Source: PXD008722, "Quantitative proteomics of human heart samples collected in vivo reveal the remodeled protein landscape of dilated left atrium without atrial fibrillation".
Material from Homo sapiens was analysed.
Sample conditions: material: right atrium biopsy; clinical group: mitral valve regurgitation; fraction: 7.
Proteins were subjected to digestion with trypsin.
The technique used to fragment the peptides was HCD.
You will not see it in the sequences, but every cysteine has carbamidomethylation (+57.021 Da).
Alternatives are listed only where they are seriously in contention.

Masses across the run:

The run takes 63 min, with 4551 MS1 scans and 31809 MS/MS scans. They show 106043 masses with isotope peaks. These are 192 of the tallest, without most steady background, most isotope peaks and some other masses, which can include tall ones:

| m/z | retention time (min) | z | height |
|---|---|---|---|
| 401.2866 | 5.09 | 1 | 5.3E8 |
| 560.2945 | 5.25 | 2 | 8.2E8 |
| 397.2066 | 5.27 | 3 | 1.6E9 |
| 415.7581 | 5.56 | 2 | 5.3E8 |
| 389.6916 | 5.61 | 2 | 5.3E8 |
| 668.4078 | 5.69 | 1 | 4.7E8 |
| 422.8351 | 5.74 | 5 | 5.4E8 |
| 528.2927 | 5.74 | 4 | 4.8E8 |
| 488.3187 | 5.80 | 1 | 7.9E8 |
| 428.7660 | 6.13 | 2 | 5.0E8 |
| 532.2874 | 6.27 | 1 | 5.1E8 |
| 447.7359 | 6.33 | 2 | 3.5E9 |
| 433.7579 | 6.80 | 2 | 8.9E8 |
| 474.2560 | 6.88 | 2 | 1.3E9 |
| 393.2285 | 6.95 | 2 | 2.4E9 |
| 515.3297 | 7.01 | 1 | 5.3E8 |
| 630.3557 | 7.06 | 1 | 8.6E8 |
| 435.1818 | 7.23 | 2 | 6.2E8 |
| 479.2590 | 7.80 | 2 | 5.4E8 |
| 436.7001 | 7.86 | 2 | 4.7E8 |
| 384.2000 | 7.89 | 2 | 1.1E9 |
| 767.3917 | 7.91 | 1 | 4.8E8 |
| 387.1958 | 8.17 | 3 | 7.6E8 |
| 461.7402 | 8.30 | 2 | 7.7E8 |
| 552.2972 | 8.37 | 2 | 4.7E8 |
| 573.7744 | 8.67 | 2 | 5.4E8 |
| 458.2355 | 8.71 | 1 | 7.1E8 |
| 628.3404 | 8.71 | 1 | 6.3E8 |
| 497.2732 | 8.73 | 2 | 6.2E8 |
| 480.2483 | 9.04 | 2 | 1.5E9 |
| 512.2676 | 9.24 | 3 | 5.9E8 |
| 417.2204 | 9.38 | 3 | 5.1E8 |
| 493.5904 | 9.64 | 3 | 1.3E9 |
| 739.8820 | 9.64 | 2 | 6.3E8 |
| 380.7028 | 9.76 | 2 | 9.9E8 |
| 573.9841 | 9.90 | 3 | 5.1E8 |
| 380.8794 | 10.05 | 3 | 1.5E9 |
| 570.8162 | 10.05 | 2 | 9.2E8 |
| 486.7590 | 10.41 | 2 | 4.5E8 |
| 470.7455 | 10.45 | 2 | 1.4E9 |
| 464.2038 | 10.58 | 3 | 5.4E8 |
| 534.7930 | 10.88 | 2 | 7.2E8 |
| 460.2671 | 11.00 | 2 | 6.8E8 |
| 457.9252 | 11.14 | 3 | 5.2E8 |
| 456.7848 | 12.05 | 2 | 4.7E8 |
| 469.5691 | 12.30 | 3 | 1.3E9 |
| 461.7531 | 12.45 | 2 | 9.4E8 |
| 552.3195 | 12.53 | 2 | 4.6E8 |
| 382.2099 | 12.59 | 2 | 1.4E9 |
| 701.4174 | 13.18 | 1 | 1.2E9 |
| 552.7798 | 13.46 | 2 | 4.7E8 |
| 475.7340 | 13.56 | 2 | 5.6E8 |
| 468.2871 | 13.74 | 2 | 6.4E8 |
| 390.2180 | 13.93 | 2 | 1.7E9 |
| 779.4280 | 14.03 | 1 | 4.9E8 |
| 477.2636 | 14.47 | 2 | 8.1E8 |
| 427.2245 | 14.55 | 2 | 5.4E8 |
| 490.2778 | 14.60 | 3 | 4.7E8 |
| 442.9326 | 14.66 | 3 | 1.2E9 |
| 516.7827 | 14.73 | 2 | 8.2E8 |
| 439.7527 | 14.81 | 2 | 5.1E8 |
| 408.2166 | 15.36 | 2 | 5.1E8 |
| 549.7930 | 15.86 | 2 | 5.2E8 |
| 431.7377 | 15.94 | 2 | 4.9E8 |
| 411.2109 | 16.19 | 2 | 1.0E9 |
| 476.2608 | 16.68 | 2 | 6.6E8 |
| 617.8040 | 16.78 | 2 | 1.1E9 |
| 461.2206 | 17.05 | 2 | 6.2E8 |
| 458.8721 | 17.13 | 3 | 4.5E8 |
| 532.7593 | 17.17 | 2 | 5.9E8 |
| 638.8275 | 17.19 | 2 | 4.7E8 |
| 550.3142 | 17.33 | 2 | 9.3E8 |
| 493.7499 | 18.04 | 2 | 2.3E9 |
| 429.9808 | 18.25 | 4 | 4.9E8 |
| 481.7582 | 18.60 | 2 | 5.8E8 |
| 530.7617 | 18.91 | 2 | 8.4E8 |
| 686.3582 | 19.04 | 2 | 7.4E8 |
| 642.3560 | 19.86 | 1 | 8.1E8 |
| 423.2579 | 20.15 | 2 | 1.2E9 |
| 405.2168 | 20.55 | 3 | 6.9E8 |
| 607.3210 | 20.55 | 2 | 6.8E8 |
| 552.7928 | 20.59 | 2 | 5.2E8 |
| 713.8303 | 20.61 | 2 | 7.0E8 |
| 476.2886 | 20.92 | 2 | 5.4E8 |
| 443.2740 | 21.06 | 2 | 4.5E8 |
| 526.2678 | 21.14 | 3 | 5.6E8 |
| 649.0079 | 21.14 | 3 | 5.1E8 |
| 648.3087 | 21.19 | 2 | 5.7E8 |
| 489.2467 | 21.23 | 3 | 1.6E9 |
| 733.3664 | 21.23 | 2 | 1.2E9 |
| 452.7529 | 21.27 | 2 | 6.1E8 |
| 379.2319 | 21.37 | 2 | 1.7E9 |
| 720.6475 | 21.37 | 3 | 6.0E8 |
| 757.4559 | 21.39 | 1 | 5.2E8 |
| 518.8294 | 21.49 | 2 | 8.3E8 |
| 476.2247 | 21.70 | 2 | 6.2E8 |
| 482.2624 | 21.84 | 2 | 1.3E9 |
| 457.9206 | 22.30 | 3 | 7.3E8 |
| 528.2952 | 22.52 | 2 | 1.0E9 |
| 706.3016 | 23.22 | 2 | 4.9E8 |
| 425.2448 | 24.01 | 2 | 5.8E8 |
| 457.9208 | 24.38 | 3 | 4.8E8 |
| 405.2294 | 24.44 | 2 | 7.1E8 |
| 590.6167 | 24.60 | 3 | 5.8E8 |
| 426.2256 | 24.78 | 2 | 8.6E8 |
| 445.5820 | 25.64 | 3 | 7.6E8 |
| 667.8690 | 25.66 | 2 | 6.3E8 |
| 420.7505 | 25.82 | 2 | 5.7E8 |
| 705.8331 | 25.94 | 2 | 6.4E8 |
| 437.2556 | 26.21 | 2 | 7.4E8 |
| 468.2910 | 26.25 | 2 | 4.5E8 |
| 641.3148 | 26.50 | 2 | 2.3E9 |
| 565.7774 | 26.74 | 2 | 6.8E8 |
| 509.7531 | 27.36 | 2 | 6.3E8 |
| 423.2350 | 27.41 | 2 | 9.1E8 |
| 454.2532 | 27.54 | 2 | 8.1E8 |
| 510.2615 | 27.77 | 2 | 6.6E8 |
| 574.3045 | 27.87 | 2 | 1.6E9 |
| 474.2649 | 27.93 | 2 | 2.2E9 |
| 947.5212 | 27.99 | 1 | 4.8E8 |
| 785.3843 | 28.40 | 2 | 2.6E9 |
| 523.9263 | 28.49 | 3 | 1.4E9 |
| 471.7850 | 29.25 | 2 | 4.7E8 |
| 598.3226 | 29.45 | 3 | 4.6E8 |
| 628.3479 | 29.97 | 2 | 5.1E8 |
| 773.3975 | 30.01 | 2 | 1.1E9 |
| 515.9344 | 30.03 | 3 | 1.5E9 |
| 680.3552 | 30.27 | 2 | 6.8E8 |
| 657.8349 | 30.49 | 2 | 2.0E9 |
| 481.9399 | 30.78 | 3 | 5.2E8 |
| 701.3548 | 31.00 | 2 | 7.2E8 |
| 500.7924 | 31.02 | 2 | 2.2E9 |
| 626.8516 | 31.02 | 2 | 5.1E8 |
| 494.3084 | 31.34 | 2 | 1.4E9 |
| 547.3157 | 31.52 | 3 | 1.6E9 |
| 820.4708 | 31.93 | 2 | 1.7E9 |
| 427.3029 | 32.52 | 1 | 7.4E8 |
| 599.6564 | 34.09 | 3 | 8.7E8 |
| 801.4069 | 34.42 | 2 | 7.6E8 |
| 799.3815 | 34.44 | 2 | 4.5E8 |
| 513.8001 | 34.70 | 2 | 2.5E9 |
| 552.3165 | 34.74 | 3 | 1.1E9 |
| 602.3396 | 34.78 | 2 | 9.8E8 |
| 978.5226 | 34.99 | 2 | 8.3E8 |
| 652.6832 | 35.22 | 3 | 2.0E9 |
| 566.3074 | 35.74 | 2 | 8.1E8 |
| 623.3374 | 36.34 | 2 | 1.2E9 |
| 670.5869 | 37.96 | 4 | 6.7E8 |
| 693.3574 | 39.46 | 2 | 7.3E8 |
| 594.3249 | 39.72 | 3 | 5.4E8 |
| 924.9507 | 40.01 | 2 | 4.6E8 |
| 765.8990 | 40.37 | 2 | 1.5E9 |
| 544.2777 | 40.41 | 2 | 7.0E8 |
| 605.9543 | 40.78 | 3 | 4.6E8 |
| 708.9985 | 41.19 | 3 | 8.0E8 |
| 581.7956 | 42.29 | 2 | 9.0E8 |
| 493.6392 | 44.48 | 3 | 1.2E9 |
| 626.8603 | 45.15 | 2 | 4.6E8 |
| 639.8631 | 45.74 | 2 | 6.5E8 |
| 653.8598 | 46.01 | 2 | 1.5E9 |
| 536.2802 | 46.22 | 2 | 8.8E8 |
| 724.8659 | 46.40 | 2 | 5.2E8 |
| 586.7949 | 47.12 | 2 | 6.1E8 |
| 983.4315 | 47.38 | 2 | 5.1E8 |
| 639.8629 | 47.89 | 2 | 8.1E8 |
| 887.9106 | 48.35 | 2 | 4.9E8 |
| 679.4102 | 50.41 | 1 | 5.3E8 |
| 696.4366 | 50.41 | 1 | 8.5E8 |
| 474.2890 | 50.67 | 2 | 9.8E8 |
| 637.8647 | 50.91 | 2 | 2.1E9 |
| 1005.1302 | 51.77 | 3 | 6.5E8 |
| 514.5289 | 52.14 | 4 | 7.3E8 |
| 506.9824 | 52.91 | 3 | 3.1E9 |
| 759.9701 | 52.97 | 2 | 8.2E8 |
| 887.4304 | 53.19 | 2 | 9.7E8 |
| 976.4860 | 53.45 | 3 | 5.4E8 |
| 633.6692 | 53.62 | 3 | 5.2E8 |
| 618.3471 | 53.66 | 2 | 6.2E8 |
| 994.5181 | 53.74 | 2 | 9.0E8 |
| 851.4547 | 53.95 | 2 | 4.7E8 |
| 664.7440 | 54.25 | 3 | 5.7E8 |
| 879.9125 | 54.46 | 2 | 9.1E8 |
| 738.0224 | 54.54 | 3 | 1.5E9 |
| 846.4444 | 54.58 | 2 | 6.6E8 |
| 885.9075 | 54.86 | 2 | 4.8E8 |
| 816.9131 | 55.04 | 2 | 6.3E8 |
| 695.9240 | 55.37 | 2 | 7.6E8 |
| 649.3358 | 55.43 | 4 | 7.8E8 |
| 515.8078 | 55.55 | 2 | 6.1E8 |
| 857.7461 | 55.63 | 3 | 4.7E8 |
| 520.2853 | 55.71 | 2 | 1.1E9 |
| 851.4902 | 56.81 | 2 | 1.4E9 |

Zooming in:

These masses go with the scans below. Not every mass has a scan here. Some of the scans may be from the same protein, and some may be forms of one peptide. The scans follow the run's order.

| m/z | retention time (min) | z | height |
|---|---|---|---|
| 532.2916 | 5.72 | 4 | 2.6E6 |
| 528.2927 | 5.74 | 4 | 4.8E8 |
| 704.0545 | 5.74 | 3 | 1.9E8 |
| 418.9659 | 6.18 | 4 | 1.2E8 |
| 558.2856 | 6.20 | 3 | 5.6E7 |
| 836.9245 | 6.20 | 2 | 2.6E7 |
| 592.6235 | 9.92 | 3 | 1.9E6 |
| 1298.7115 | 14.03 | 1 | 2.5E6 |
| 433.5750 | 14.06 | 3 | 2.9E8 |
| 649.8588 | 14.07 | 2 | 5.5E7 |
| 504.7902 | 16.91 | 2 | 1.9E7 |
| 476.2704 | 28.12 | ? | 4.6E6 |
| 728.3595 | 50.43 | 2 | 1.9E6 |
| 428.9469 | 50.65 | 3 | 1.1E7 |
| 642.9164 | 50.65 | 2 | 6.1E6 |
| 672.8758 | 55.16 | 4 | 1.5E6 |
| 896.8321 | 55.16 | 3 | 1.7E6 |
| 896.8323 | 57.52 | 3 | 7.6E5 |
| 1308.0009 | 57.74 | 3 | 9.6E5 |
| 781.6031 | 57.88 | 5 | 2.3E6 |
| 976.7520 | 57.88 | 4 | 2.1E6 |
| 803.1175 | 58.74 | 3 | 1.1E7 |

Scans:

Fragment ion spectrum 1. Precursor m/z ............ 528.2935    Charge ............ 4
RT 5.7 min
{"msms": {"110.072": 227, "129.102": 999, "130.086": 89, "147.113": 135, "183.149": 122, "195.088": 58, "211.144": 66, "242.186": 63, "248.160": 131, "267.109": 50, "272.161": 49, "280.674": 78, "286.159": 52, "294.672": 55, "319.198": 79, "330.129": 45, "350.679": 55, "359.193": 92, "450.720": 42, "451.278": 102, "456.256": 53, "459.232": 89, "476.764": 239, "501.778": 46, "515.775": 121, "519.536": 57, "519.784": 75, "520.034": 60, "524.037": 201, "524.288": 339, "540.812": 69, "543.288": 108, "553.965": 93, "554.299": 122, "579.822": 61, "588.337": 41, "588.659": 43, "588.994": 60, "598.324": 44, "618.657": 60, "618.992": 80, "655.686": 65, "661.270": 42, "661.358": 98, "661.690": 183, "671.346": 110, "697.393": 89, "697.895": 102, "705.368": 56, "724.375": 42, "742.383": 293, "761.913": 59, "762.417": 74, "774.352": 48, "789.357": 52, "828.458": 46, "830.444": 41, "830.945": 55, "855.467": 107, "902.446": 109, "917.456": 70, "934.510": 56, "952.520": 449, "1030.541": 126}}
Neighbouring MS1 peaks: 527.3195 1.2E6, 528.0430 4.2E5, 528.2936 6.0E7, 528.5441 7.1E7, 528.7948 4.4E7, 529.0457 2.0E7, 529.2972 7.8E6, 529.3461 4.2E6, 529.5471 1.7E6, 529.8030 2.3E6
ID: KKGHHEAEIKPLAQSHATK
Conf.: moderate
Not ruled out: KKGHHEAELKPLAQSHATK, very weak
The sequence fits with Ile and with Leu.
Protein: Myoglobin (MB, P02144)
Matched peaks (top candidate): 110.07 is immonium H | 129.10 is b2++ | 130.09 is y1-NH3+ | 147.11 is y1+ | 183.15 is internal-PL-CO | 195.09 is internal-GH | 211.14 is internal-PL | 242.19 is internal-IK | 248.16 is y2+ | 267.11 is internal-HE | 286.16 is b5-NH3++ | 294.67 is b5++ | 319.20 is y3+ | 330.13 is internal-EAE | 350.68 is b6-NH3++ | 359.19 is b6++ | 450.72 is b8-NH3++ | 451.28 is b4+ | 456.26 is y4+ | 459.23 is b8++ | 476.76 is y9++ | 515.78 is b9++ | 524.04 is parent-NH3++++ | 524.29 is parent-NH3++++ M+1 | 540.81 is y10++ | 543.29 is y5+ | 553.97 is y15+++ | 554.30 is y15+++ M+1 | 579.82 is b10++ | 588.34 is b5+ | 618.66 is y17+++ | 618.99 is y17+++ M+1 | 661.36 is y18+++ | 661.69 is y18+++ M+1 | 671.35 is y6+ | 697.39 is y13++ | 697.90 is y13++ M+1 | 724.38 is y7-H2O+ | 742.38 is y7+ | 761.91 is y14++ | 762.42 is y14++ M+1 | 830.44 is y15++ | 830.95 is y15++ M+1 | 855.47 is y8+ | 917.46 is b8+ | 934.51 is y9-H2O+ | 952.52 is y9+ | 1030.54 is b9+

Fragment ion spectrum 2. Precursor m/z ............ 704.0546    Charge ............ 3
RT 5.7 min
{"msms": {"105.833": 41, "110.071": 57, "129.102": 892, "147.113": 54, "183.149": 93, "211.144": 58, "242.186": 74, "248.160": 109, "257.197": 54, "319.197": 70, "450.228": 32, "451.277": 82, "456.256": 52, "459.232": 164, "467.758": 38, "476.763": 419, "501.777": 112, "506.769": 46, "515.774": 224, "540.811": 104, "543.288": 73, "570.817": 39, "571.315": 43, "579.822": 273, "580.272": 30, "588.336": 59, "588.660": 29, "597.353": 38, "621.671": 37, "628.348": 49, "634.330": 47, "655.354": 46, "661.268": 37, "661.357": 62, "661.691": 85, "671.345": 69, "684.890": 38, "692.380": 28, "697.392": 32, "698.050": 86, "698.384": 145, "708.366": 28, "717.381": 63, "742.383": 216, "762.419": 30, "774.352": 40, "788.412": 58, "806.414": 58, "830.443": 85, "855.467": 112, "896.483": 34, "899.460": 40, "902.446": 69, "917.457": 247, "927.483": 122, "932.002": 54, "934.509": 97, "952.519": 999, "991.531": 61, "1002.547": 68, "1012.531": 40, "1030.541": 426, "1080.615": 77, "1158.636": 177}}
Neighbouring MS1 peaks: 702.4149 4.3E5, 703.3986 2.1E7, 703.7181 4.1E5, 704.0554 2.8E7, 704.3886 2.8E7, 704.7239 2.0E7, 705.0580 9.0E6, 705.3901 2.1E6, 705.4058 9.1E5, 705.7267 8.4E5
ID: KKGHHEAEIKPLAQSHATK
Conf.: moderate
Not ruled out: KKGHHEAELKPLAQSHATK, very weak
The sequence fits with Ile and with Leu.
Protein: Myoglobin (MB, P02144)
Matched peaks (top candidate): 110.07 is immonium H | 129.10 is b2++ | 147.11 is y1+ | 183.15 is internal-PL-CO | 211.14 is internal-PL | 242.19 is internal-IK | 248.16 is y2+ | 257.20 is b2+ | 319.20 is y3+ | 450.23 is b8-H2O++ | 451.28 is b4+ | 456.26 is y4+ | 459.23 is b8++ | 467.76 is y9-H2O++ | 476.76 is y9++ | 506.77 is b9-H2O++ | 515.77 is b9++ | 540.81 is y10++ | 543.29 is y5+ | 570.82 is b10-H2O++ | 571.32 is b5-NH3+ | 579.82 is b10++ | 588.34 is b5+ | 597.35 is y11++ | 628.35 is b11++ | 634.33 is internal-PLAQSH | 661.36 is y18+++ | 661.69 is y18+++ M+1 | 671.35 is y6+ | 684.89 is b12++ | 697.39 is y13++ | 698.05 is parent-H2O+++ | 698.38 is parent-NH3+++ | 717.38 is b6+ | 742.38 is y7+ | 788.41 is b7+ | 830.44 is y15++ | 855.47 is y8+ | 896.48 is b16++ | 917.46 is b8+ | 927.48 is y17++ | 932.00 is b17++ | 934.51 is y9-H2O+ | 952.52 is y9+ | 991.53 is y18++ | 1002.55 is a9+ | 1012.53 is b9-H2O+ | 1030.54 is b9+ | 1080.62 is y10+ | 1158.64 is b10+

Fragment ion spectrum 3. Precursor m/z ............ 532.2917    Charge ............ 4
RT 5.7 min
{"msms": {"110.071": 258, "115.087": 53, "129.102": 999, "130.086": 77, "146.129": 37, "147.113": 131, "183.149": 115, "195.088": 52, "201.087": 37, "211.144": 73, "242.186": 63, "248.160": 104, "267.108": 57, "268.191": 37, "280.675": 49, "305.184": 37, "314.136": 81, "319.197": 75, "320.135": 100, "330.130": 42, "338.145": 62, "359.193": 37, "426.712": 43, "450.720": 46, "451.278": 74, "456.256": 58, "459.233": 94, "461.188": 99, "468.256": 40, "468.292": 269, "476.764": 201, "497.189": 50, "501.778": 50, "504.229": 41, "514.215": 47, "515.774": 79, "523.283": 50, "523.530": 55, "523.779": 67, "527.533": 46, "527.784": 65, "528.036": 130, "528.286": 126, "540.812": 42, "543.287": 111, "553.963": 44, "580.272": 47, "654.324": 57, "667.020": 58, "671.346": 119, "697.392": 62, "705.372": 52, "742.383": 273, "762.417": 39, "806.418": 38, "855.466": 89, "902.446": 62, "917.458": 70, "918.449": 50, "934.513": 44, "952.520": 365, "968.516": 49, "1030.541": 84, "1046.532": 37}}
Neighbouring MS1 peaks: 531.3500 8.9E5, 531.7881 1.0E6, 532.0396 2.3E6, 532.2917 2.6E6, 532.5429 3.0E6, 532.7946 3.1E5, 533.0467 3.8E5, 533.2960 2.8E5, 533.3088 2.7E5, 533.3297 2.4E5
ID: unidentified

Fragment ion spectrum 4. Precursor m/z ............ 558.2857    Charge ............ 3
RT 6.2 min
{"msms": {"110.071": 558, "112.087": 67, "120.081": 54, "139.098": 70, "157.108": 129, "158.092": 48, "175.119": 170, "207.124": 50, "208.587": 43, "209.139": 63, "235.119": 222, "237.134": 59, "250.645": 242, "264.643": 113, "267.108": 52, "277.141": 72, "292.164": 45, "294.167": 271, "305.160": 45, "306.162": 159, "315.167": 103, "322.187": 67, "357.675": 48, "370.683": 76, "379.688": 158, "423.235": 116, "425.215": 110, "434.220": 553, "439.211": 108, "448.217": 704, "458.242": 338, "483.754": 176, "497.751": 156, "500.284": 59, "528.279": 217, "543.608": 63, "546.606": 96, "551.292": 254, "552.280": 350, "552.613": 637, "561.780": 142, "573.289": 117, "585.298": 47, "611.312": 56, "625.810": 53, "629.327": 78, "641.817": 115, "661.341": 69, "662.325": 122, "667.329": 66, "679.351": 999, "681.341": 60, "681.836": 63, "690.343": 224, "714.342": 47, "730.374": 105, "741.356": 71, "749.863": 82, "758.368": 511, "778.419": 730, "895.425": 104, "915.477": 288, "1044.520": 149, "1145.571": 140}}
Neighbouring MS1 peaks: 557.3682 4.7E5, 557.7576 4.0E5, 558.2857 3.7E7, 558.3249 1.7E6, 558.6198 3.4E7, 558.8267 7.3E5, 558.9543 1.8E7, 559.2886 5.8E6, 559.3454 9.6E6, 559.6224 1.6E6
ID: RHPHTEHVQQTFR
Conf.: very strong
Not ruled out: none found
Protein: Heat shock protein beta-7 (HSPB7, Q9UBY9)
Matched peaks: 110.07 is immonium H | 112.09 is immonium R-NH3 | 120.08 is immonium F | 157.11 is y1-H2O+ | 158.09 is y1-NH3+ | 175.12 is y1+ | 207.12 is internal-HP-CO | 209.14 is internal-HV-CO | 235.12 is internal-HP | 237.13 is internal-HV | 264.64 is b4++ | 267.11 is internal-EH | 277.14 is b2-NH3+ | 294.17 is b2+ | 305.16 is y2-NH3+ | 306.16 is b5-H2O++ | 315.17 is b5++ | 322.19 is y2+ | 370.68 is b6-H2O++ | 379.69 is b6++ | 423.24 is y3+ | 439.21 is b7-H2O++ | 448.22 is b7++ | 458.24 is y7++ | 497.75 is b8++ | 500.28 is a4+ | 528.28 is b4+ | 551.29 is y4+ | 552.28 is parent-H2O+++ | 552.61 is parent-NH3+++ | 561.78 is b9++ | 573.29 is y9++ | 611.31 is b5-H2O+ | 625.81 is b10++ | 629.33 is b5+ | 641.82 is y10++ | 661.34 is y5-H2O+ | 662.33 is y5-NH3+ | 667.33 is b11-H2O++ | 679.35 is y5+ | 681.34 is y11-H2O++ | 681.84 is y11-NH3++ | 690.34 is y11++ | 730.37 is a6+ | 749.86 is b12++ | 758.37 is b6+ | 778.42 is y6+ | 895.43 is b7+ | 915.48 is y7+ | 1044.52 is y8+ | 1145.57 is y9+

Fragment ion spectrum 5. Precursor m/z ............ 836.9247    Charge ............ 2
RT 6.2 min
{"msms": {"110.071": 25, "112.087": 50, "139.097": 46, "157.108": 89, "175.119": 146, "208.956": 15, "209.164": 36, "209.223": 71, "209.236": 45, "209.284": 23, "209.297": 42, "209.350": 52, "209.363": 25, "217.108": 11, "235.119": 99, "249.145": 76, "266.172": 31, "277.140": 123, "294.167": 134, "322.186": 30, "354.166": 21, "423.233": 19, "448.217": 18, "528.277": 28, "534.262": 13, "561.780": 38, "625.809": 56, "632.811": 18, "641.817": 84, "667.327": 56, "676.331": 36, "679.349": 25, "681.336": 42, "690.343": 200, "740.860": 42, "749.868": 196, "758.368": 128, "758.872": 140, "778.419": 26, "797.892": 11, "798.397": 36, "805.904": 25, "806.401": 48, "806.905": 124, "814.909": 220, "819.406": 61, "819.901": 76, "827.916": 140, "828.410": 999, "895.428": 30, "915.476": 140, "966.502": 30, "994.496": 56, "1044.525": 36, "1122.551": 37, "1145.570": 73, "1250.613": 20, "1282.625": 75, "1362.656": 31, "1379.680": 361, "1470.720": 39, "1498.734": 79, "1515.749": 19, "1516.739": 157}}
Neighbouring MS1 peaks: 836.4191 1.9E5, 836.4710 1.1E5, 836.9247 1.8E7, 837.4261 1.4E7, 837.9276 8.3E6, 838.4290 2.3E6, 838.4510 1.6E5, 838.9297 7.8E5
The same neutral mass as scan 4, at another charge and at about the same time. Recurring here: that scan's y3+, y5+, y6+, y7+, y8+, y9+, y10++ and y11++.
ID: RHPHTEHVQQTFR
Conf.: very strong
Not ruled out: none found
Protein: Heat shock protein beta-7 (HSPB7, Q9UBY9)
Matched peaks: 110.07 is immonium H | 112.09 is immonium R-NH3 | 157.11 is y1-H2O+ | 175.12 is y1+ | 235.12 is internal-HP | 266.17 is a2+ | 277.14 is b2-NH3+ | 294.17 is b2+ | 322.19 is y2+ | 423.23 is y3+ | 448.22 is b7++ | 528.28 is b4+ | 534.26 is y4-NH3+ | 561.78 is b9++ | 625.81 is b10++ | 632.81 is y10-H2O++ | 641.82 is y10++ | 667.33 is b11-H2O++ | 676.33 is b11++ | 679.35 is y5+ | 681.34 is y11-H2O++ | 690.34 is y11++ | 740.86 is b12-H2O++ | 749.87 is b12++ | 758.37 is b6+ | 758.87 is y12++ | 778.42 is y6+ | 827.92 is parent-H2O++ | 828.41 is parent-NH3++ | 895.43 is b7+ | 915.48 is y7+ | 966.50 is a8+ | 994.50 is b8+ | 1044.53 is y8+ | 1122.55 is b9+ | 1145.57 is y9+ | 1250.61 is b10+ | 1282.63 is y10+ | 1362.66 is y11-NH3+ | 1379.68 is y11+ | 1498.73 is b12+ | 1516.74 is y12+

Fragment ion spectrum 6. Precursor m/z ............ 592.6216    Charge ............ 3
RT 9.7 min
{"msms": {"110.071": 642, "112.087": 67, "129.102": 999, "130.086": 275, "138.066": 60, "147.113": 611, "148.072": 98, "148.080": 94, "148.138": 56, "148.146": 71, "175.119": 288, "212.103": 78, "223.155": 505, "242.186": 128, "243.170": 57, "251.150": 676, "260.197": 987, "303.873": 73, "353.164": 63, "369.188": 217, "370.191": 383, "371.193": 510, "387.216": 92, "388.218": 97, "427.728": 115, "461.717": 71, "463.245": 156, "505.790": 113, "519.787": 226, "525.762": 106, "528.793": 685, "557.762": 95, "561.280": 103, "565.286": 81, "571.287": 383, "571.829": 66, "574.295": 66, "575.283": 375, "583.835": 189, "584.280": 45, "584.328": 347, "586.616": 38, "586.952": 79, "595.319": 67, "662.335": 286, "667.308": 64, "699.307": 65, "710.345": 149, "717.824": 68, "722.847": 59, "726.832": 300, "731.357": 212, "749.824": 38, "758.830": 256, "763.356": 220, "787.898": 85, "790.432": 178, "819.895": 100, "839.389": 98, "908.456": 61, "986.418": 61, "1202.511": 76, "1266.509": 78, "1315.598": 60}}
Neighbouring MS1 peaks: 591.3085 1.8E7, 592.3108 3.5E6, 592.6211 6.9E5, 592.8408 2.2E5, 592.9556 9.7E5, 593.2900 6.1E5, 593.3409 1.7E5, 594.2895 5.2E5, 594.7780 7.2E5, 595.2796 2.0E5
ID: HLKSEDEM[Oxidation]KASEDLK
Conf.: very strong
Not ruled out: none found
Protein: Myoglobin (MB, P02144)
Matched peaks: 110.07 is immonium H | 129.10 is y1-H2O+ | 130.09 is y1-NH3+ | 147.11 is y1+ | 223.16 is a2+ | 242.19 is y2-H2O+ | 243.17 is y2-NH3+ | 251.15 is b2+ | 260.20 is y2+ | 557.76 is b9++ | 571.29 is parent-CH4SO+++ | 584.28 is b10-H2O++ | 586.62 is parent-H2O+++ | 586.95 is parent-H2O+++ M+1 | 595.32 is b5+ | 662.34 is y6+ | 667.31 is y12-CH4SO++ | 699.31 is y12++ | 710.35 is b6+ | 731.36 is y13-CH4SO++ | 749.82 is b13-H2O++ | 758.83 is b13++ | 763.36 is y13++ | 787.90 is y14-CH4SO++ | 790.43 is y7+ | 819.90 is y14++ | 839.39 is b7+ | 986.42 is b8+

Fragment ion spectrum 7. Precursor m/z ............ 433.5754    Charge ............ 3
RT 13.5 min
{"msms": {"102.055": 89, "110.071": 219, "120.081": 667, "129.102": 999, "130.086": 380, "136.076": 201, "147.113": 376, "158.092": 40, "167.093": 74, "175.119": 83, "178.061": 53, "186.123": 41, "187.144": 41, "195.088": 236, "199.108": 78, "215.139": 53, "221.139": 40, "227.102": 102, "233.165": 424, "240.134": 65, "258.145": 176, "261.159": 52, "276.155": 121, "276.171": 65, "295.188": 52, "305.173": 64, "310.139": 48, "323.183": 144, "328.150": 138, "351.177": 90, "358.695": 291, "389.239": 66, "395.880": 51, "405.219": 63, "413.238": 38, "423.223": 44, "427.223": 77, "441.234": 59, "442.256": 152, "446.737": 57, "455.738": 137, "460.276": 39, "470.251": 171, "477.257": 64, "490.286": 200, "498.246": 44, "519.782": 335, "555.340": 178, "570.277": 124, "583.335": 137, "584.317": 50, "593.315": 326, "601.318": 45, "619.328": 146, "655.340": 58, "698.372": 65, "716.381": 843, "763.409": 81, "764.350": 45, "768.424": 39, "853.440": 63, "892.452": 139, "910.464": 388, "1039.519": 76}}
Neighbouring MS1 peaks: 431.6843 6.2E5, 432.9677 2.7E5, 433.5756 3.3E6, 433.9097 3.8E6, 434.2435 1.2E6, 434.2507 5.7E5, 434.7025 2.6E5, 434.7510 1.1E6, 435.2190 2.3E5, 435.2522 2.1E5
ID: LFKGHPETLEK
Conf.: very strong
Not ruled out: none found
Protein: Myoglobin (MB, P02144)
Matched peaks: 102.06 is immonium E | 110.07 is immonium H | 120.08 is immonium F | 129.10 is y1-H2O+ | 130.09 is y1-NH3+ | 147.11 is y1+ | 167.09 is internal-GH-CO | 186.12 is b3-H2O++ | 187.14 is internal-TL-CO | 195.09 is internal-GH | 199.11 is internal-PE-CO | 215.14 is internal-TL | 227.10 is internal-PE | 233.17 is a2+ | 258.15 is y2-H2O+ | 261.16 is b2+ | 276.16 is y2+ | 276.17 is internal-FK | 310.14 is internal-PET-H2O | 323.18 is internal-KGH | 328.15 is internal-PET | 358.70 is y6++ | 389.24 is y3+ | 395.88 is y10+++ | 405.22 is b7++ | 427.22 is y7++ | 441.23 is internal-PETL | 446.74 is b8-H2O++ | 455.74 is b8++ | 470.25 is internal-FKGH | 490.29 is y4+ | 519.78 is y9++ | 555.34 is a5+ | 570.28 is internal-PETLE | 583.34 is b5+ | 593.32 is y10++ | 601.32 is y5-H2O+ | 619.33 is y5+ | 698.37 is y6-H2O+ | 716.38 is y6+ | 853.44 is y7+

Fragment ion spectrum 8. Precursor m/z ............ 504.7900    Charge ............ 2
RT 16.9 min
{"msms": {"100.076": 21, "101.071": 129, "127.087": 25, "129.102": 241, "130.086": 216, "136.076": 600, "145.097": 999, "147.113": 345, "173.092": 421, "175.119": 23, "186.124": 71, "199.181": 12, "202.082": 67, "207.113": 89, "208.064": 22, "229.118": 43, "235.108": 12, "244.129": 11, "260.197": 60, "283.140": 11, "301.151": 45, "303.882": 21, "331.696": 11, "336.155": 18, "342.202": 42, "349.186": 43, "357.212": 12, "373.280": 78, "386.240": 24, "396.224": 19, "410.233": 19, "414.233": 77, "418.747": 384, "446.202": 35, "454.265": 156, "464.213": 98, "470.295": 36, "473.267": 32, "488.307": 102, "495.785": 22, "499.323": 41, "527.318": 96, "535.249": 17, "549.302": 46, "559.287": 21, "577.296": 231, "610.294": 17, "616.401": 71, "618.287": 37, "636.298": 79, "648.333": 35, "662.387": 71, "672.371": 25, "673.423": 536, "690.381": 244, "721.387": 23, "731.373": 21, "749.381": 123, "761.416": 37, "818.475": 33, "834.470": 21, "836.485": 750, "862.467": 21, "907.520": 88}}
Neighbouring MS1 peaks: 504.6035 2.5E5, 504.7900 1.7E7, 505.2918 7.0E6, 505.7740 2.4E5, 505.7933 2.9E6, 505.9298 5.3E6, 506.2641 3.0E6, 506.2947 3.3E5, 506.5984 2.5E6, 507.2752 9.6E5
ID: TAYGKDLIK
Conf.: very strong
Not ruled out: none found
Protein: Annexin A11 (ANXA11, P50995)
Matched peaks: 129.10 is y1-H2O+ | 130.09 is y1-NH3+ | 136.08 is immonium Y | 145.10 is a2+ | 147.11 is y1+ | 173.09 is b2+ | 186.12 is internal-GK | 207.11 is internal-AY-CO | 229.12 is internal-DL | 235.11 is internal-AY | 244.13 is internal-KD | 260.20 is y2+ | 301.15 is internal-GKD | 336.16 is b3+ | 342.20 is internal-DLI | 349.19 is internal-YGK | 357.21 is internal-KDL | 373.28 is y3+ | 410.23 is y7-NH3++ | 414.23 is internal-GKDL | 418.75 is y7++ | 454.27 is y8++ | 464.21 is internal-YGKD | 470.30 is y4-H2O+ | 488.31 is y4+ | 495.79 is parent-H2O++ | 616.40 is y5+ | 618.29 is b6-H2O+ | 636.30 is b6+ | 673.42 is y6+ | 721.39 is a7+ | 731.37 is b7-H2O+ | 749.38 is b7+ | 818.48 is y7-H2O+ | 834.47 is a8+ | 836.49 is y7+ | 862.47 is b8+ | 907.52 is y8+

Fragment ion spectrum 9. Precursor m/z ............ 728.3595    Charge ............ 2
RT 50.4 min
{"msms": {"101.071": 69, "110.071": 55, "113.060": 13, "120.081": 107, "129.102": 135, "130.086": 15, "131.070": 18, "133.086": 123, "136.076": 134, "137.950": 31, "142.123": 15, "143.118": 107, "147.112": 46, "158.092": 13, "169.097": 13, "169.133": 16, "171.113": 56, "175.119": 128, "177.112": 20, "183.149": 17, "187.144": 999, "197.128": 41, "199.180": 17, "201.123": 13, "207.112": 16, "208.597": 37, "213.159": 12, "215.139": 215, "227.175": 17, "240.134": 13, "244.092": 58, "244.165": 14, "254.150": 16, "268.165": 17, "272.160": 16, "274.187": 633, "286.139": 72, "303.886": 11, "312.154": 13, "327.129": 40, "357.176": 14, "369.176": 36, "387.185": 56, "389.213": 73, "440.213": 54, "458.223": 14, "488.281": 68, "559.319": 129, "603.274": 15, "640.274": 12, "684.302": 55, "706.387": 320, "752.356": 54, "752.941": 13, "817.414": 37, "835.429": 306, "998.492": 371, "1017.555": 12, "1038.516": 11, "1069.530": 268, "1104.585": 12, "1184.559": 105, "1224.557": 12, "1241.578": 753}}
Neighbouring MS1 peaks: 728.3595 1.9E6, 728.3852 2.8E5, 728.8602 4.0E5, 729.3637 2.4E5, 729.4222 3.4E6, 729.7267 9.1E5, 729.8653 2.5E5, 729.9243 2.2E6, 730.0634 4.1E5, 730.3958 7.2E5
ID: TLGDAYEFAVDVR
Conf.: very strong
Not ruled out: none found
Protein: Heat shock protein beta-7 (HSPB7, Q9UBY9)
Matched peaks: 120.08 is immonium F | 136.08 is immonium Y | 143.12 is internal-LG-CO | 158.09 is y1-NH3+ | 171.11 is internal-LG | 175.12 is y1+ | 187.14 is a2+ | 197.13 is b2-H2O+ | 215.14 is b2+ | 244.09 is internal-GDA | 244.17 is a3+ | 254.15 is b3-H2O+ | 272.16 is b3+ | 274.19 is y2+ | 286.14 is internal-LGD | 357.18 is internal-LGDA | 369.18 is b4-H2O+ | 387.19 is b4+ | 389.21 is y3+ | 440.21 is b5-H2O+ | 458.22 is b5+ | 488.28 is y4+ | 559.32 is y5+ | 603.27 is b6-H2O+ | 706.39 is y6+ | 817.41 is y7-H2O+ | 835.43 is y7+ | 998.49 is y8+ | 1069.53 is y9+ | 1184.56 is y10+ | 1224.56 is y11-NH3+ | 1241.58 is y11+

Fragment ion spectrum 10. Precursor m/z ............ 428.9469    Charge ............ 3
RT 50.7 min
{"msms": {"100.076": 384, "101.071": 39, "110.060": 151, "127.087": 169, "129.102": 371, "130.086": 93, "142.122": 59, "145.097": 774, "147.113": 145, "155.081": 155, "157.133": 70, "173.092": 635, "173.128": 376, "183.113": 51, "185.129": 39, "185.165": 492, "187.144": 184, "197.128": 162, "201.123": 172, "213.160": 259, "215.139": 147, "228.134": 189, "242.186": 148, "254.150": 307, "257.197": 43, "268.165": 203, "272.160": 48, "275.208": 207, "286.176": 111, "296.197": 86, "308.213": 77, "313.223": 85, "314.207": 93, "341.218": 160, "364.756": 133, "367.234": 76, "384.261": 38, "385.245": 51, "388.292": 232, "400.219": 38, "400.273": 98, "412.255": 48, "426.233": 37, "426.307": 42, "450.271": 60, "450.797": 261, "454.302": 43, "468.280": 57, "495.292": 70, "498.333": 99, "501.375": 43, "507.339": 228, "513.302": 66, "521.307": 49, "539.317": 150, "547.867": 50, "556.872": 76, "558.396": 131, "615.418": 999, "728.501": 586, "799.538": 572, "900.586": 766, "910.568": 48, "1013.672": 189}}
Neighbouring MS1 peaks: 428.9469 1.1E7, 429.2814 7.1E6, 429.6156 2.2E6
ID: ATVLTALGGILKK
Conf.: very strong
Not ruled out: none found
Protein: Myoglobin (MB, P02144)
Matched peaks: 129.10 is y1-H2O+ | 130.09 is y1-NH3+ | 145.10 is a2+ | 147.11 is y1+ | 155.08 is b2-H2O+ | 157.13 is internal-AL-CO | 173.09 is b2+ | 173.13 is internal-TV-CO | 183.11 is internal-TV-H2O | 185.13 is internal-AL | 185.17 is internal-VL-CO | 187.14 is internal-LT-CO | 197.13 is internal-LT-H2O | 201.12 is internal-TV | 213.16 is internal-VL | 215.14 is internal-LT | 228.13 is internal-LGG | 242.19 is internal-LK | 254.15 is b3-H2O+ | 257.20 is y2-H2O+ | 268.17 is internal-LTA-H2O | 272.16 is b3+ | 275.21 is y2+ | 286.18 is internal-LTA | 296.20 is internal-TVL-H2O | 308.21 is y6++ | 314.21 is internal-TVL | 341.22 is internal-LGGI | 364.76 is y7++ | 367.23 is b4-H2O+ | 385.25 is b4+ | 388.29 is y3+ | 400.27 is y8++ | 450.80 is y9++ | 468.28 is b5-H2O+ | 498.33 is y10-H2O++ | 501.38 is y4+ | 507.34 is y10++ | 539.32 is b6-H2O+ | 547.87 is y11-H2O++ | 556.87 is y11++ | 558.40 is y5+ | 615.42 is y6+ | 728.50 is y7+ | 799.54 is y8+ | 900.59 is y9+ | 1013.67 is y10+

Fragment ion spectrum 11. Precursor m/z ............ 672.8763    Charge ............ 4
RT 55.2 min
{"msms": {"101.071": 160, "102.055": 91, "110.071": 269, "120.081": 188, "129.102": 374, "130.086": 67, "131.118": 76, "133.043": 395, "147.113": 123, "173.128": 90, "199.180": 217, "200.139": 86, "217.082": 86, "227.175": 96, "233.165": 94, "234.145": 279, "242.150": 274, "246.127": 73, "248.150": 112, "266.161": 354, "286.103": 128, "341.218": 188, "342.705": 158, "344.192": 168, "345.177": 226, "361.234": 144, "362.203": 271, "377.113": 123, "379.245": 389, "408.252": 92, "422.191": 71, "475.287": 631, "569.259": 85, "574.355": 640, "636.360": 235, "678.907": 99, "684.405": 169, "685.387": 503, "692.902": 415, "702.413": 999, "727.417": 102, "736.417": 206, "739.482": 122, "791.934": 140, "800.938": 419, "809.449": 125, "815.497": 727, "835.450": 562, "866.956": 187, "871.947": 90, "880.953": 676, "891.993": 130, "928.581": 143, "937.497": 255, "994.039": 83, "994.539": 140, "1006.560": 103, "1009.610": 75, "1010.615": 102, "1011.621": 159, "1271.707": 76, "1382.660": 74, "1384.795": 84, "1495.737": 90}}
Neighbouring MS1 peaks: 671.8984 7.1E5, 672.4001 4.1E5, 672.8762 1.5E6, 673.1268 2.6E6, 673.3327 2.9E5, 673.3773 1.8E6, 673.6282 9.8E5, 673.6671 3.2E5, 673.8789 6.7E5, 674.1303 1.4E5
ID: HKIP[Oxidation]VKYLEFISECIIQVLQSK
Conf.: moderate
Not ruled out: none found
Protein: Myoglobin (MB, P02144), if the peptide is right
Matched peaks: 101.07 is immonium Q | 102.06 is immonium E | 110.07 is immonium H | 120.08 is immonium F | 129.10 is y1-H2O+ | 130.09 is y1-NH3+ | 133.04 is immonium C(cam) | 147.11 is y1+ | 199.18 is internal-II-CO | 217.08 is internal-SE | 227.18 is internal-II | 234.15 is y2+ | 242.15 is internal-IQ | 248.15 is b2-H2O+ | 266.16 is b2+ | 341.22 is internal-P[Oxidation]VK | 342.71 is y6-H2O++ | 344.19 is y3-H2O+ | 345.18 is y3-NH3+ | 361.23 is b3-H2O+ | 362.20 is y3+ | 377.11 is internal-SEC | 379.25 is b3+ | 408.25 is y7++ | 475.29 is y4+ | 574.36 is y5+ | 636.36 is b10++ | 684.41 is y6-H2O+ | 685.39 is y6-NH3+ | 692.90 is b11++ | 702.41 is y6+ | 727.42 is b12-H2O++ | 736.42 is b12++ | 791.93 is b13-H2O++ | 800.94 is b13++ | 815.50 is y7+ | 871.95 is b14-H2O++ | 880.95 is b14++ | 928.58 is y8+ | 937.50 is b15++ | 994.04 is b16++ | 994.54 is b16++ M+1 | 1271.71 is b10+ | 1384.80 is b11+

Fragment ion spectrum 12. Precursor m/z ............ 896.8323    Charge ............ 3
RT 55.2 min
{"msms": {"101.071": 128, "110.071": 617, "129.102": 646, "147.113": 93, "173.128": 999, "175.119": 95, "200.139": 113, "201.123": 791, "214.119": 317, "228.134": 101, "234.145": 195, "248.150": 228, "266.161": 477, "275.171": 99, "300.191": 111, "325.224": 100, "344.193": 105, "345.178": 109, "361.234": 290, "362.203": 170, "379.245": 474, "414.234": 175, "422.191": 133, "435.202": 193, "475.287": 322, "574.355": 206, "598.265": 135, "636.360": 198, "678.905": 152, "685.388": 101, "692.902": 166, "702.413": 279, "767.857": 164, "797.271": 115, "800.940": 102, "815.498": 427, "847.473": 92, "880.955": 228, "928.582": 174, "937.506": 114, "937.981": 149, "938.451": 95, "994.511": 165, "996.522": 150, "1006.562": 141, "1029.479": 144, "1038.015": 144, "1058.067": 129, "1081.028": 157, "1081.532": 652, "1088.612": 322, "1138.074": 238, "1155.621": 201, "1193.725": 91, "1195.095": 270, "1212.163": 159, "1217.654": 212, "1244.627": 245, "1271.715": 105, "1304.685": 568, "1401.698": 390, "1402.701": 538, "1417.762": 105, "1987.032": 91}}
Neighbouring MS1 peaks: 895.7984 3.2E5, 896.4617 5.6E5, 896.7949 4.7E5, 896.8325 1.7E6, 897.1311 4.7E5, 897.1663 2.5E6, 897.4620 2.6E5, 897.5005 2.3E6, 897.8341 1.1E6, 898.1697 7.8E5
ID: HKIP[Oxidation]VKYLEFISECIIQVLQSK
Conf.: moderate
Not ruled out: none found
Protein: Myoglobin (MB, P02144), if the peptide is right
Matched peaks: 101.07 is immonium Q | 110.07 is immonium H | 129.10 is y1-H2O+ | 147.11 is y1+ | 173.13 is internal-IS-CO | 200.14 is internal-QV-CO | 201.12 is internal-IS | 228.13 is internal-QV | 234.15 is y2+ | 248.15 is b2-H2O+ | 266.16 is b2+ | 344.19 is y3-H2O+ | 345.18 is y3-NH3+ | 361.23 is b3-H2O+ | 362.20 is y3+ | 379.25 is b3+ | 475.29 is y4+ | 574.36 is y5+ | 636.36 is b10++ | 685.39 is y6-NH3+ | 692.90 is b11++ | 702.41 is y6+ | 800.94 is b13++ | 815.50 is y7+ | 880.96 is b14++ | 928.58 is y8+ | 1058.07 is b17++ | 1088.61 is y9+ | 1155.62 is y19++ | 1212.16 is y20++ | 1217.65 is y10+ | 1271.72 is b10+ | 1304.69 is y11+ | 1417.76 is y12+

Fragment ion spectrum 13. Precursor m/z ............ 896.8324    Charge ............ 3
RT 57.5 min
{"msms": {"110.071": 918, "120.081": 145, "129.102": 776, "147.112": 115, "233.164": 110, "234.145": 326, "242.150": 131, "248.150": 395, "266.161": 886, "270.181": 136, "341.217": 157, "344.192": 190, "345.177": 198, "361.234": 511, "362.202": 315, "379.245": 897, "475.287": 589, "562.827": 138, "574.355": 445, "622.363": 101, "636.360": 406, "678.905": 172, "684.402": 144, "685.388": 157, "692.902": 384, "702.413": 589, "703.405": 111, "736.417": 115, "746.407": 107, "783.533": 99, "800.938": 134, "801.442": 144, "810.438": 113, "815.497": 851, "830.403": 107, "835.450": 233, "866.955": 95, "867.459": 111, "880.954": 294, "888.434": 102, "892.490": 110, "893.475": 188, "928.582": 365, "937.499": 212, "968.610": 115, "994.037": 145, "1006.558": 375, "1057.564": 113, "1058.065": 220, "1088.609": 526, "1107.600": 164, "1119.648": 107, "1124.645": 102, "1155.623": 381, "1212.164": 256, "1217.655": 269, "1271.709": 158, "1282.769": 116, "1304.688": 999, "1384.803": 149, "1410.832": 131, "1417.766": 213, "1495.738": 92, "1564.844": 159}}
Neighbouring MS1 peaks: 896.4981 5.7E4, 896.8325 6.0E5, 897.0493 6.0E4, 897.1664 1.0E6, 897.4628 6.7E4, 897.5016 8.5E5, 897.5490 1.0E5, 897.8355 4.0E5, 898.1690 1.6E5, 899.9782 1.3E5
ID: HKIP[Oxidation]VKYLEFISECIIQVLQSK
Conf.: weak
Not ruled out: none found
Protein: Myoglobin (MB, P02144), if the peptide is right
Matched peaks: 110.07 is immonium H | 120.08 is immonium F | 129.10 is y1-H2O+ | 147.11 is y1+ | 234.15 is y2+ | 242.15 is internal-IQ | 248.15 is b2-H2O+ | 266.16 is b2+ | 341.22 is internal-P[Oxidation]VK | 344.19 is y3-H2O+ | 345.18 is y3-NH3+ | 361.23 is b3-H2O+ | 362.20 is y3+ | 379.25 is b3+ | 475.29 is y4+ | 562.83 is b9++ | 574.36 is y5+ | 636.36 is b10++ | 684.40 is y6-H2O+ | 685.39 is y6-NH3+ | 692.90 is b11++ | 702.41 is y6+ | 736.42 is b12++ | 746.41 is internal-P[Oxidation]VKYLE | 800.94 is b13++ | 801.44 is b13++ M+1 | 815.50 is y7+ | 880.95 is b14++ | 928.58 is y8+ | 937.50 is b15++ | 994.04 is b16++ | 1058.07 is b17++ | 1088.61 is y9+ | 1107.60 is b18++ | 1124.65 is b9+ | 1155.62 is y19++ | 1212.16 is y20++ | 1217.66 is y10+ | 1271.71 is b10+ | 1304.69 is y11+ | 1384.80 is b11+ | 1417.77 is y12+ | 1564.84 is y13+

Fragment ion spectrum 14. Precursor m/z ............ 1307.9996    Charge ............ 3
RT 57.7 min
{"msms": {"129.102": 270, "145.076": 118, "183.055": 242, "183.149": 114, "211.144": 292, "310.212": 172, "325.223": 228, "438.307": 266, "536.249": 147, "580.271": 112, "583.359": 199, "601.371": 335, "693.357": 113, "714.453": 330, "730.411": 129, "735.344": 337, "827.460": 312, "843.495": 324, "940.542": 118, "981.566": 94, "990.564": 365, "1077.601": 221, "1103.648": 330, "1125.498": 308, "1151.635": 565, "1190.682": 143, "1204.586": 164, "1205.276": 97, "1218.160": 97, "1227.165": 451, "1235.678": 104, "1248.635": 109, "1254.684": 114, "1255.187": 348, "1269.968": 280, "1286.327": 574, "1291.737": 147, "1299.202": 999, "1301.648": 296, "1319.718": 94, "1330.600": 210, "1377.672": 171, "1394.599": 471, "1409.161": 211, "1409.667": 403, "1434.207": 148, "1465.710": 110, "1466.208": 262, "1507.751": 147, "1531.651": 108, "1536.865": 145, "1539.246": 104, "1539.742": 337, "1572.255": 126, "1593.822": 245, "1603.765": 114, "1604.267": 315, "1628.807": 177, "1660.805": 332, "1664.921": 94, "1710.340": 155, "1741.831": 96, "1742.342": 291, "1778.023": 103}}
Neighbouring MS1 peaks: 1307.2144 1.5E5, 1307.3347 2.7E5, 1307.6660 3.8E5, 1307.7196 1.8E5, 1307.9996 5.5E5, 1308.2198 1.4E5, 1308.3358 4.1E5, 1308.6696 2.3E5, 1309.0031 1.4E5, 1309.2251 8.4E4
ID: IPVKYLEFISECIIQVLQSKHPGDFGADAQGAM[Oxidation]NK via the M+2 peak
Conf.: strong
Not ruled out: none found
Protein: Myoglobin (MB, P02144)
Matched peaks: 129.10 is y1-H2O+ | 183.15 is a2+ | 211.14 is b2+ | 310.21 is b3+ | 325.22 is internal-PVK | 438.31 is b4+ | 536.25 is y5+ | 583.36 is b5-H2O+ | 601.37 is b5+ | 714.45 is b6+ | 730.41 is internal-PVKYLE | 735.34 is y7+ | 843.50 is b7+ | 990.56 is b8+ | 1103.65 is b9+ | 1125.50 is y11+ | 1190.68 is b10+ | 1254.68 is b21-H2O++ | 1255.19 is b21-NH3++ | 1301.65 is parent-NH3+++ | 1319.72 is b11+ | 1330.60 is y14-CH4SO+ | 1394.60 is y14+ | 1409.16 is y26++ | 1409.67 is y26++ M+1 | 1465.71 is y27++ | 1466.21 is y27++ M+1 | 1531.65 is y15+ | 1539.25 is y28++ | 1539.74 is y28++ M+1 | 1603.77 is y29++ | 1604.27 is y29++ M+1 | 1741.83 is y31++ | 1742.34 is y31++ M+1

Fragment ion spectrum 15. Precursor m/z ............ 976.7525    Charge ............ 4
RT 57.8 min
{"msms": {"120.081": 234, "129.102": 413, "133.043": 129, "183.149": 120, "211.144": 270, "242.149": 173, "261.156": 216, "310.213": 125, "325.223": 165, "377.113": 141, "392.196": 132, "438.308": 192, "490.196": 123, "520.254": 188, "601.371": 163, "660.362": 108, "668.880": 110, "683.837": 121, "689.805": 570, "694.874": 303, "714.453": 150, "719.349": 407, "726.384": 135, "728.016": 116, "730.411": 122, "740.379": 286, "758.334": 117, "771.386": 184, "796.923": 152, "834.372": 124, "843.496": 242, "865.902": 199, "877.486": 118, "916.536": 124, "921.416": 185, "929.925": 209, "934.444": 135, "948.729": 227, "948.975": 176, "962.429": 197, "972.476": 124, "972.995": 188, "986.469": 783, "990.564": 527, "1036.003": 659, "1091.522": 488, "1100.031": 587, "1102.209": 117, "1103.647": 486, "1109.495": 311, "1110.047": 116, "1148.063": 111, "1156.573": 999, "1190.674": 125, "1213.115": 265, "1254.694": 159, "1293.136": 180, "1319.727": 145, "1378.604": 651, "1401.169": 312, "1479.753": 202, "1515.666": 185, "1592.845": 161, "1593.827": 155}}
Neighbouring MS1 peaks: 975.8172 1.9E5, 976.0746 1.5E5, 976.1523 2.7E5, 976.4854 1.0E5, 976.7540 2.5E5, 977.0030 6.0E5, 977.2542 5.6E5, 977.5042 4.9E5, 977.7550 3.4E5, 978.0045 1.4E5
ID: IPVKYLEFISECIIQVLQSKHPGDFGADAQGAMNK
Conf.: very strong
Not ruled out: none found
Protein: Myoglobin (MB, P02144)
Matched peaks: 120.08 is immonium F | 129.10 is y1-H2O+ | 133.04 is immonium C(cam) | 183.15 is a2+ | 211.14 is b2+ | 242.15 is internal-IQ | 261.16 is y2+ | 310.21 is b3+ | 325.22 is internal-PVK | 377.11 is internal-SEC | 392.20 is y3+ | 438.31 is b4+ | 490.20 is internal-ISEC | 520.25 is y5+ | 601.37 is b5+ | 660.36 is b11++ | 689.81 is y14++ | 714.45 is b6+ | 719.35 is y7+ | 730.41 is internal-PVKYLE | 740.38 is b12++ | 758.33 is y15++ | 771.39 is y22+++ | 796.92 is b13++ | 834.37 is y8+ | 843.50 is b7+ | 865.90 is y17++ | 921.42 is y18-NH3++ | 929.93 is y18++ | 934.44 is y26+++ | 962.43 is y10+ | 986.47 is y19++ | 990.56 is b8+ | 1036.00 is y20++ | 1091.52 is y21-NH3++ | 1100.03 is y21++ | 1103.65 is b9+ | 1109.50 is y11+ | 1148.06 is y22-NH3++ | 1156.57 is y22++ | 1190.67 is b10+ | 1213.12 is y23++ | 1254.69 is b21-H2O++ | 1293.14 is y24++ | 1319.73 is b11+ | 1378.60 is y14+ | 1401.17 is y26++ | 1479.75 is b12+ | 1515.67 is y15+ | 1592.85 is b13+

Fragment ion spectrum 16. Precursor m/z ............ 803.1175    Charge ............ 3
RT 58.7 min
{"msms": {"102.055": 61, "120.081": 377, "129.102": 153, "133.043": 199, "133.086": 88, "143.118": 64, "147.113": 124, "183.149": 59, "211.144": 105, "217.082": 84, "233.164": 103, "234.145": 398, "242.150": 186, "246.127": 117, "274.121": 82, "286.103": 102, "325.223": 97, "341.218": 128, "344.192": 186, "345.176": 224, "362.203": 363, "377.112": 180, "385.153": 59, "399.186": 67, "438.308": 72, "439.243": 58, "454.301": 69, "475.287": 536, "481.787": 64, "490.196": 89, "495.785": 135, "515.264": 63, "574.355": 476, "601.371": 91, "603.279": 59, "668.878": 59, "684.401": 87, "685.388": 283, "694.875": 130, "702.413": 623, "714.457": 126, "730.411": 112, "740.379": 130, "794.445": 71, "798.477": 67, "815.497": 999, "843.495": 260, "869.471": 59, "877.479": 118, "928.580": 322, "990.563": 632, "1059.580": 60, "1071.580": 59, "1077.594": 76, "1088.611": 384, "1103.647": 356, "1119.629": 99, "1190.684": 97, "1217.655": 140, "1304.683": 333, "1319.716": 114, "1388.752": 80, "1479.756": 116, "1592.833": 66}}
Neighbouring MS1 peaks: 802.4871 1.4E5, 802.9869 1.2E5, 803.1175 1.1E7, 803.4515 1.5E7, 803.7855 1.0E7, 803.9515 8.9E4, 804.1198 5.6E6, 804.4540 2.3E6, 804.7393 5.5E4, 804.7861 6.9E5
Relative to scan 15, the neutral mass is about 1496.65 Da lighter. Shared peaks include that scan's b7+, b8+, b9+, b10+, b11+, b12+, b12++ and b13+.
ID: IPVKYLEFISECIIQVLQSK
Conf.: very strong
Not ruled out: none found
Protein: Myoglobin (MB, P02144)
Matched peaks: 102.06 is immonium E | 120.08 is immonium F | 129.10 is y1-H2O+ | 133.04 is immonium C(cam) | 147.11 is y1+ | 183.15 is a2+ | 211.14 is b2+ | 217.08 is internal-SE | 234.15 is y2+ | 242.15 is internal-IQ | 246.13 is internal-CI-CO | 274.12 is internal-CI | 325.22 is internal-PVK | 341.22 is internal-IQV | 344.19 is y3-H2O+ | 345.18 is y3-NH3+ | 362.20 is y3+ | 377.11 is internal-SEC | 438.31 is b4+ | 454.30 is internal-IIQV | 475.29 is y4+ | 490.20 is internal-ISEC | 495.79 is b8++ | 515.26 is internal-CIIQ | 574.36 is y5+ | 601.37 is b5+ | 684.40 is y6-H2O+ | 685.39 is y6-NH3+ | 702.41 is y6+ | 714.46 is b6+ | 730.41 is internal-PVKYLE | 740.38 is b12++ | 798.48 is y7-NH3+ | 815.50 is y7+ | 843.50 is b7+ | 928.58 is y8+ | 990.56 is b8+ | 1071.58 is y9-NH3+ | 1088.61 is y9+ | 1103.65 is b9+ | 1190.68 is b10+ | 1217.66 is y10+ | 1304.68 is y11+ | 1319.72 is b11+ | 1479.76 is b12+ | 1592.83 is b13+

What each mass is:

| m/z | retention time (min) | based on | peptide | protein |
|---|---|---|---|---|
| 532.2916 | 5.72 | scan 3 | unassigned | - |
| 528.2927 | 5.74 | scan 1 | KKGHHEAEIKPLAQSHATK (I or L uncertain) | MB |
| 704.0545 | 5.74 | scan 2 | KKGHHEAEIKPLAQSHATK (I or L uncertain) | MB |
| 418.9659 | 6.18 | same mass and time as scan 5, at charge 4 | RHPHTEHVQQTFR | HSPB7 |
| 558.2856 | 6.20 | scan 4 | RHPHTEHVQQTFR | HSPB7 |
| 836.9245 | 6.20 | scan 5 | RHPHTEHVQQTFR | HSPB7 |
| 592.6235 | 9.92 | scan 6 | HLKSEDEM[Oxidation]KASEDLK | MB |
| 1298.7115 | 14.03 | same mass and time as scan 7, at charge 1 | LFKGHPETLEK | MB |
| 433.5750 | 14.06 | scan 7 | LFKGHPETLEK | MB |
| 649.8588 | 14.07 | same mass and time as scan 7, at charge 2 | LFKGHPETLEK | MB |
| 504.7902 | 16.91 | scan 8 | TAYGKDLIK | ANXA11 |
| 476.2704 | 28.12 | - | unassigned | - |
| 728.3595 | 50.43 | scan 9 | TLGDAYEFAVDVR | HSPB7 |
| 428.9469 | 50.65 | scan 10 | ATVLTALGGILKK | MB |
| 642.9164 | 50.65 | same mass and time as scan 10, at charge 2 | ATVLTALGGILKK | MB |
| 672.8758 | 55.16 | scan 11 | HKIP[Oxidation]VKYLEFISECIIQVLQSK (uncertain) | MB, if the peptide is right |
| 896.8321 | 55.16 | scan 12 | HKIP[Oxidation]VKYLEFISECIIQVLQSK (uncertain) | MB, if the peptide is right |
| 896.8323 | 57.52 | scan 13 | HKIP[Oxidation]VKYLEFISECIIQVLQSK (uncertain) | MB, if the peptide is right |
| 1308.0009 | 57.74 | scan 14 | IPVKYLEFISECIIQVLQSKHPGDFGADAQGAM[Oxidation]NK via the M+2 peak | MB |
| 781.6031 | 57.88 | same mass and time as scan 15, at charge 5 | IPVKYLEFISECIIQVLQSKHPGDFGADAQGAMNK | MB |
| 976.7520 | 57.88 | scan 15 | IPVKYLEFISECIIQVLQSKHPGDFGADAQGAMNK | MB |
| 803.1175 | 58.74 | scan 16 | IPVKYLEFISECIIQVLQSK | MB |

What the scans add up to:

- Scans 1, 2, 6, 7, 10, 14, 15 and 16: 6 peptides of Myoglobin (MB, P02144). These scans cover residues 33-43, 49-63, 67-97 and 100-134 of its 154 residues. Scans 11, 12 and 13 may belong here too.
- Scans 4, 5 and 9: 2 peptides of Heat shock protein beta-7 (HSPB7, Q9UBY9). These scans cover residues 77-89 and 153-165 of its 170 residues.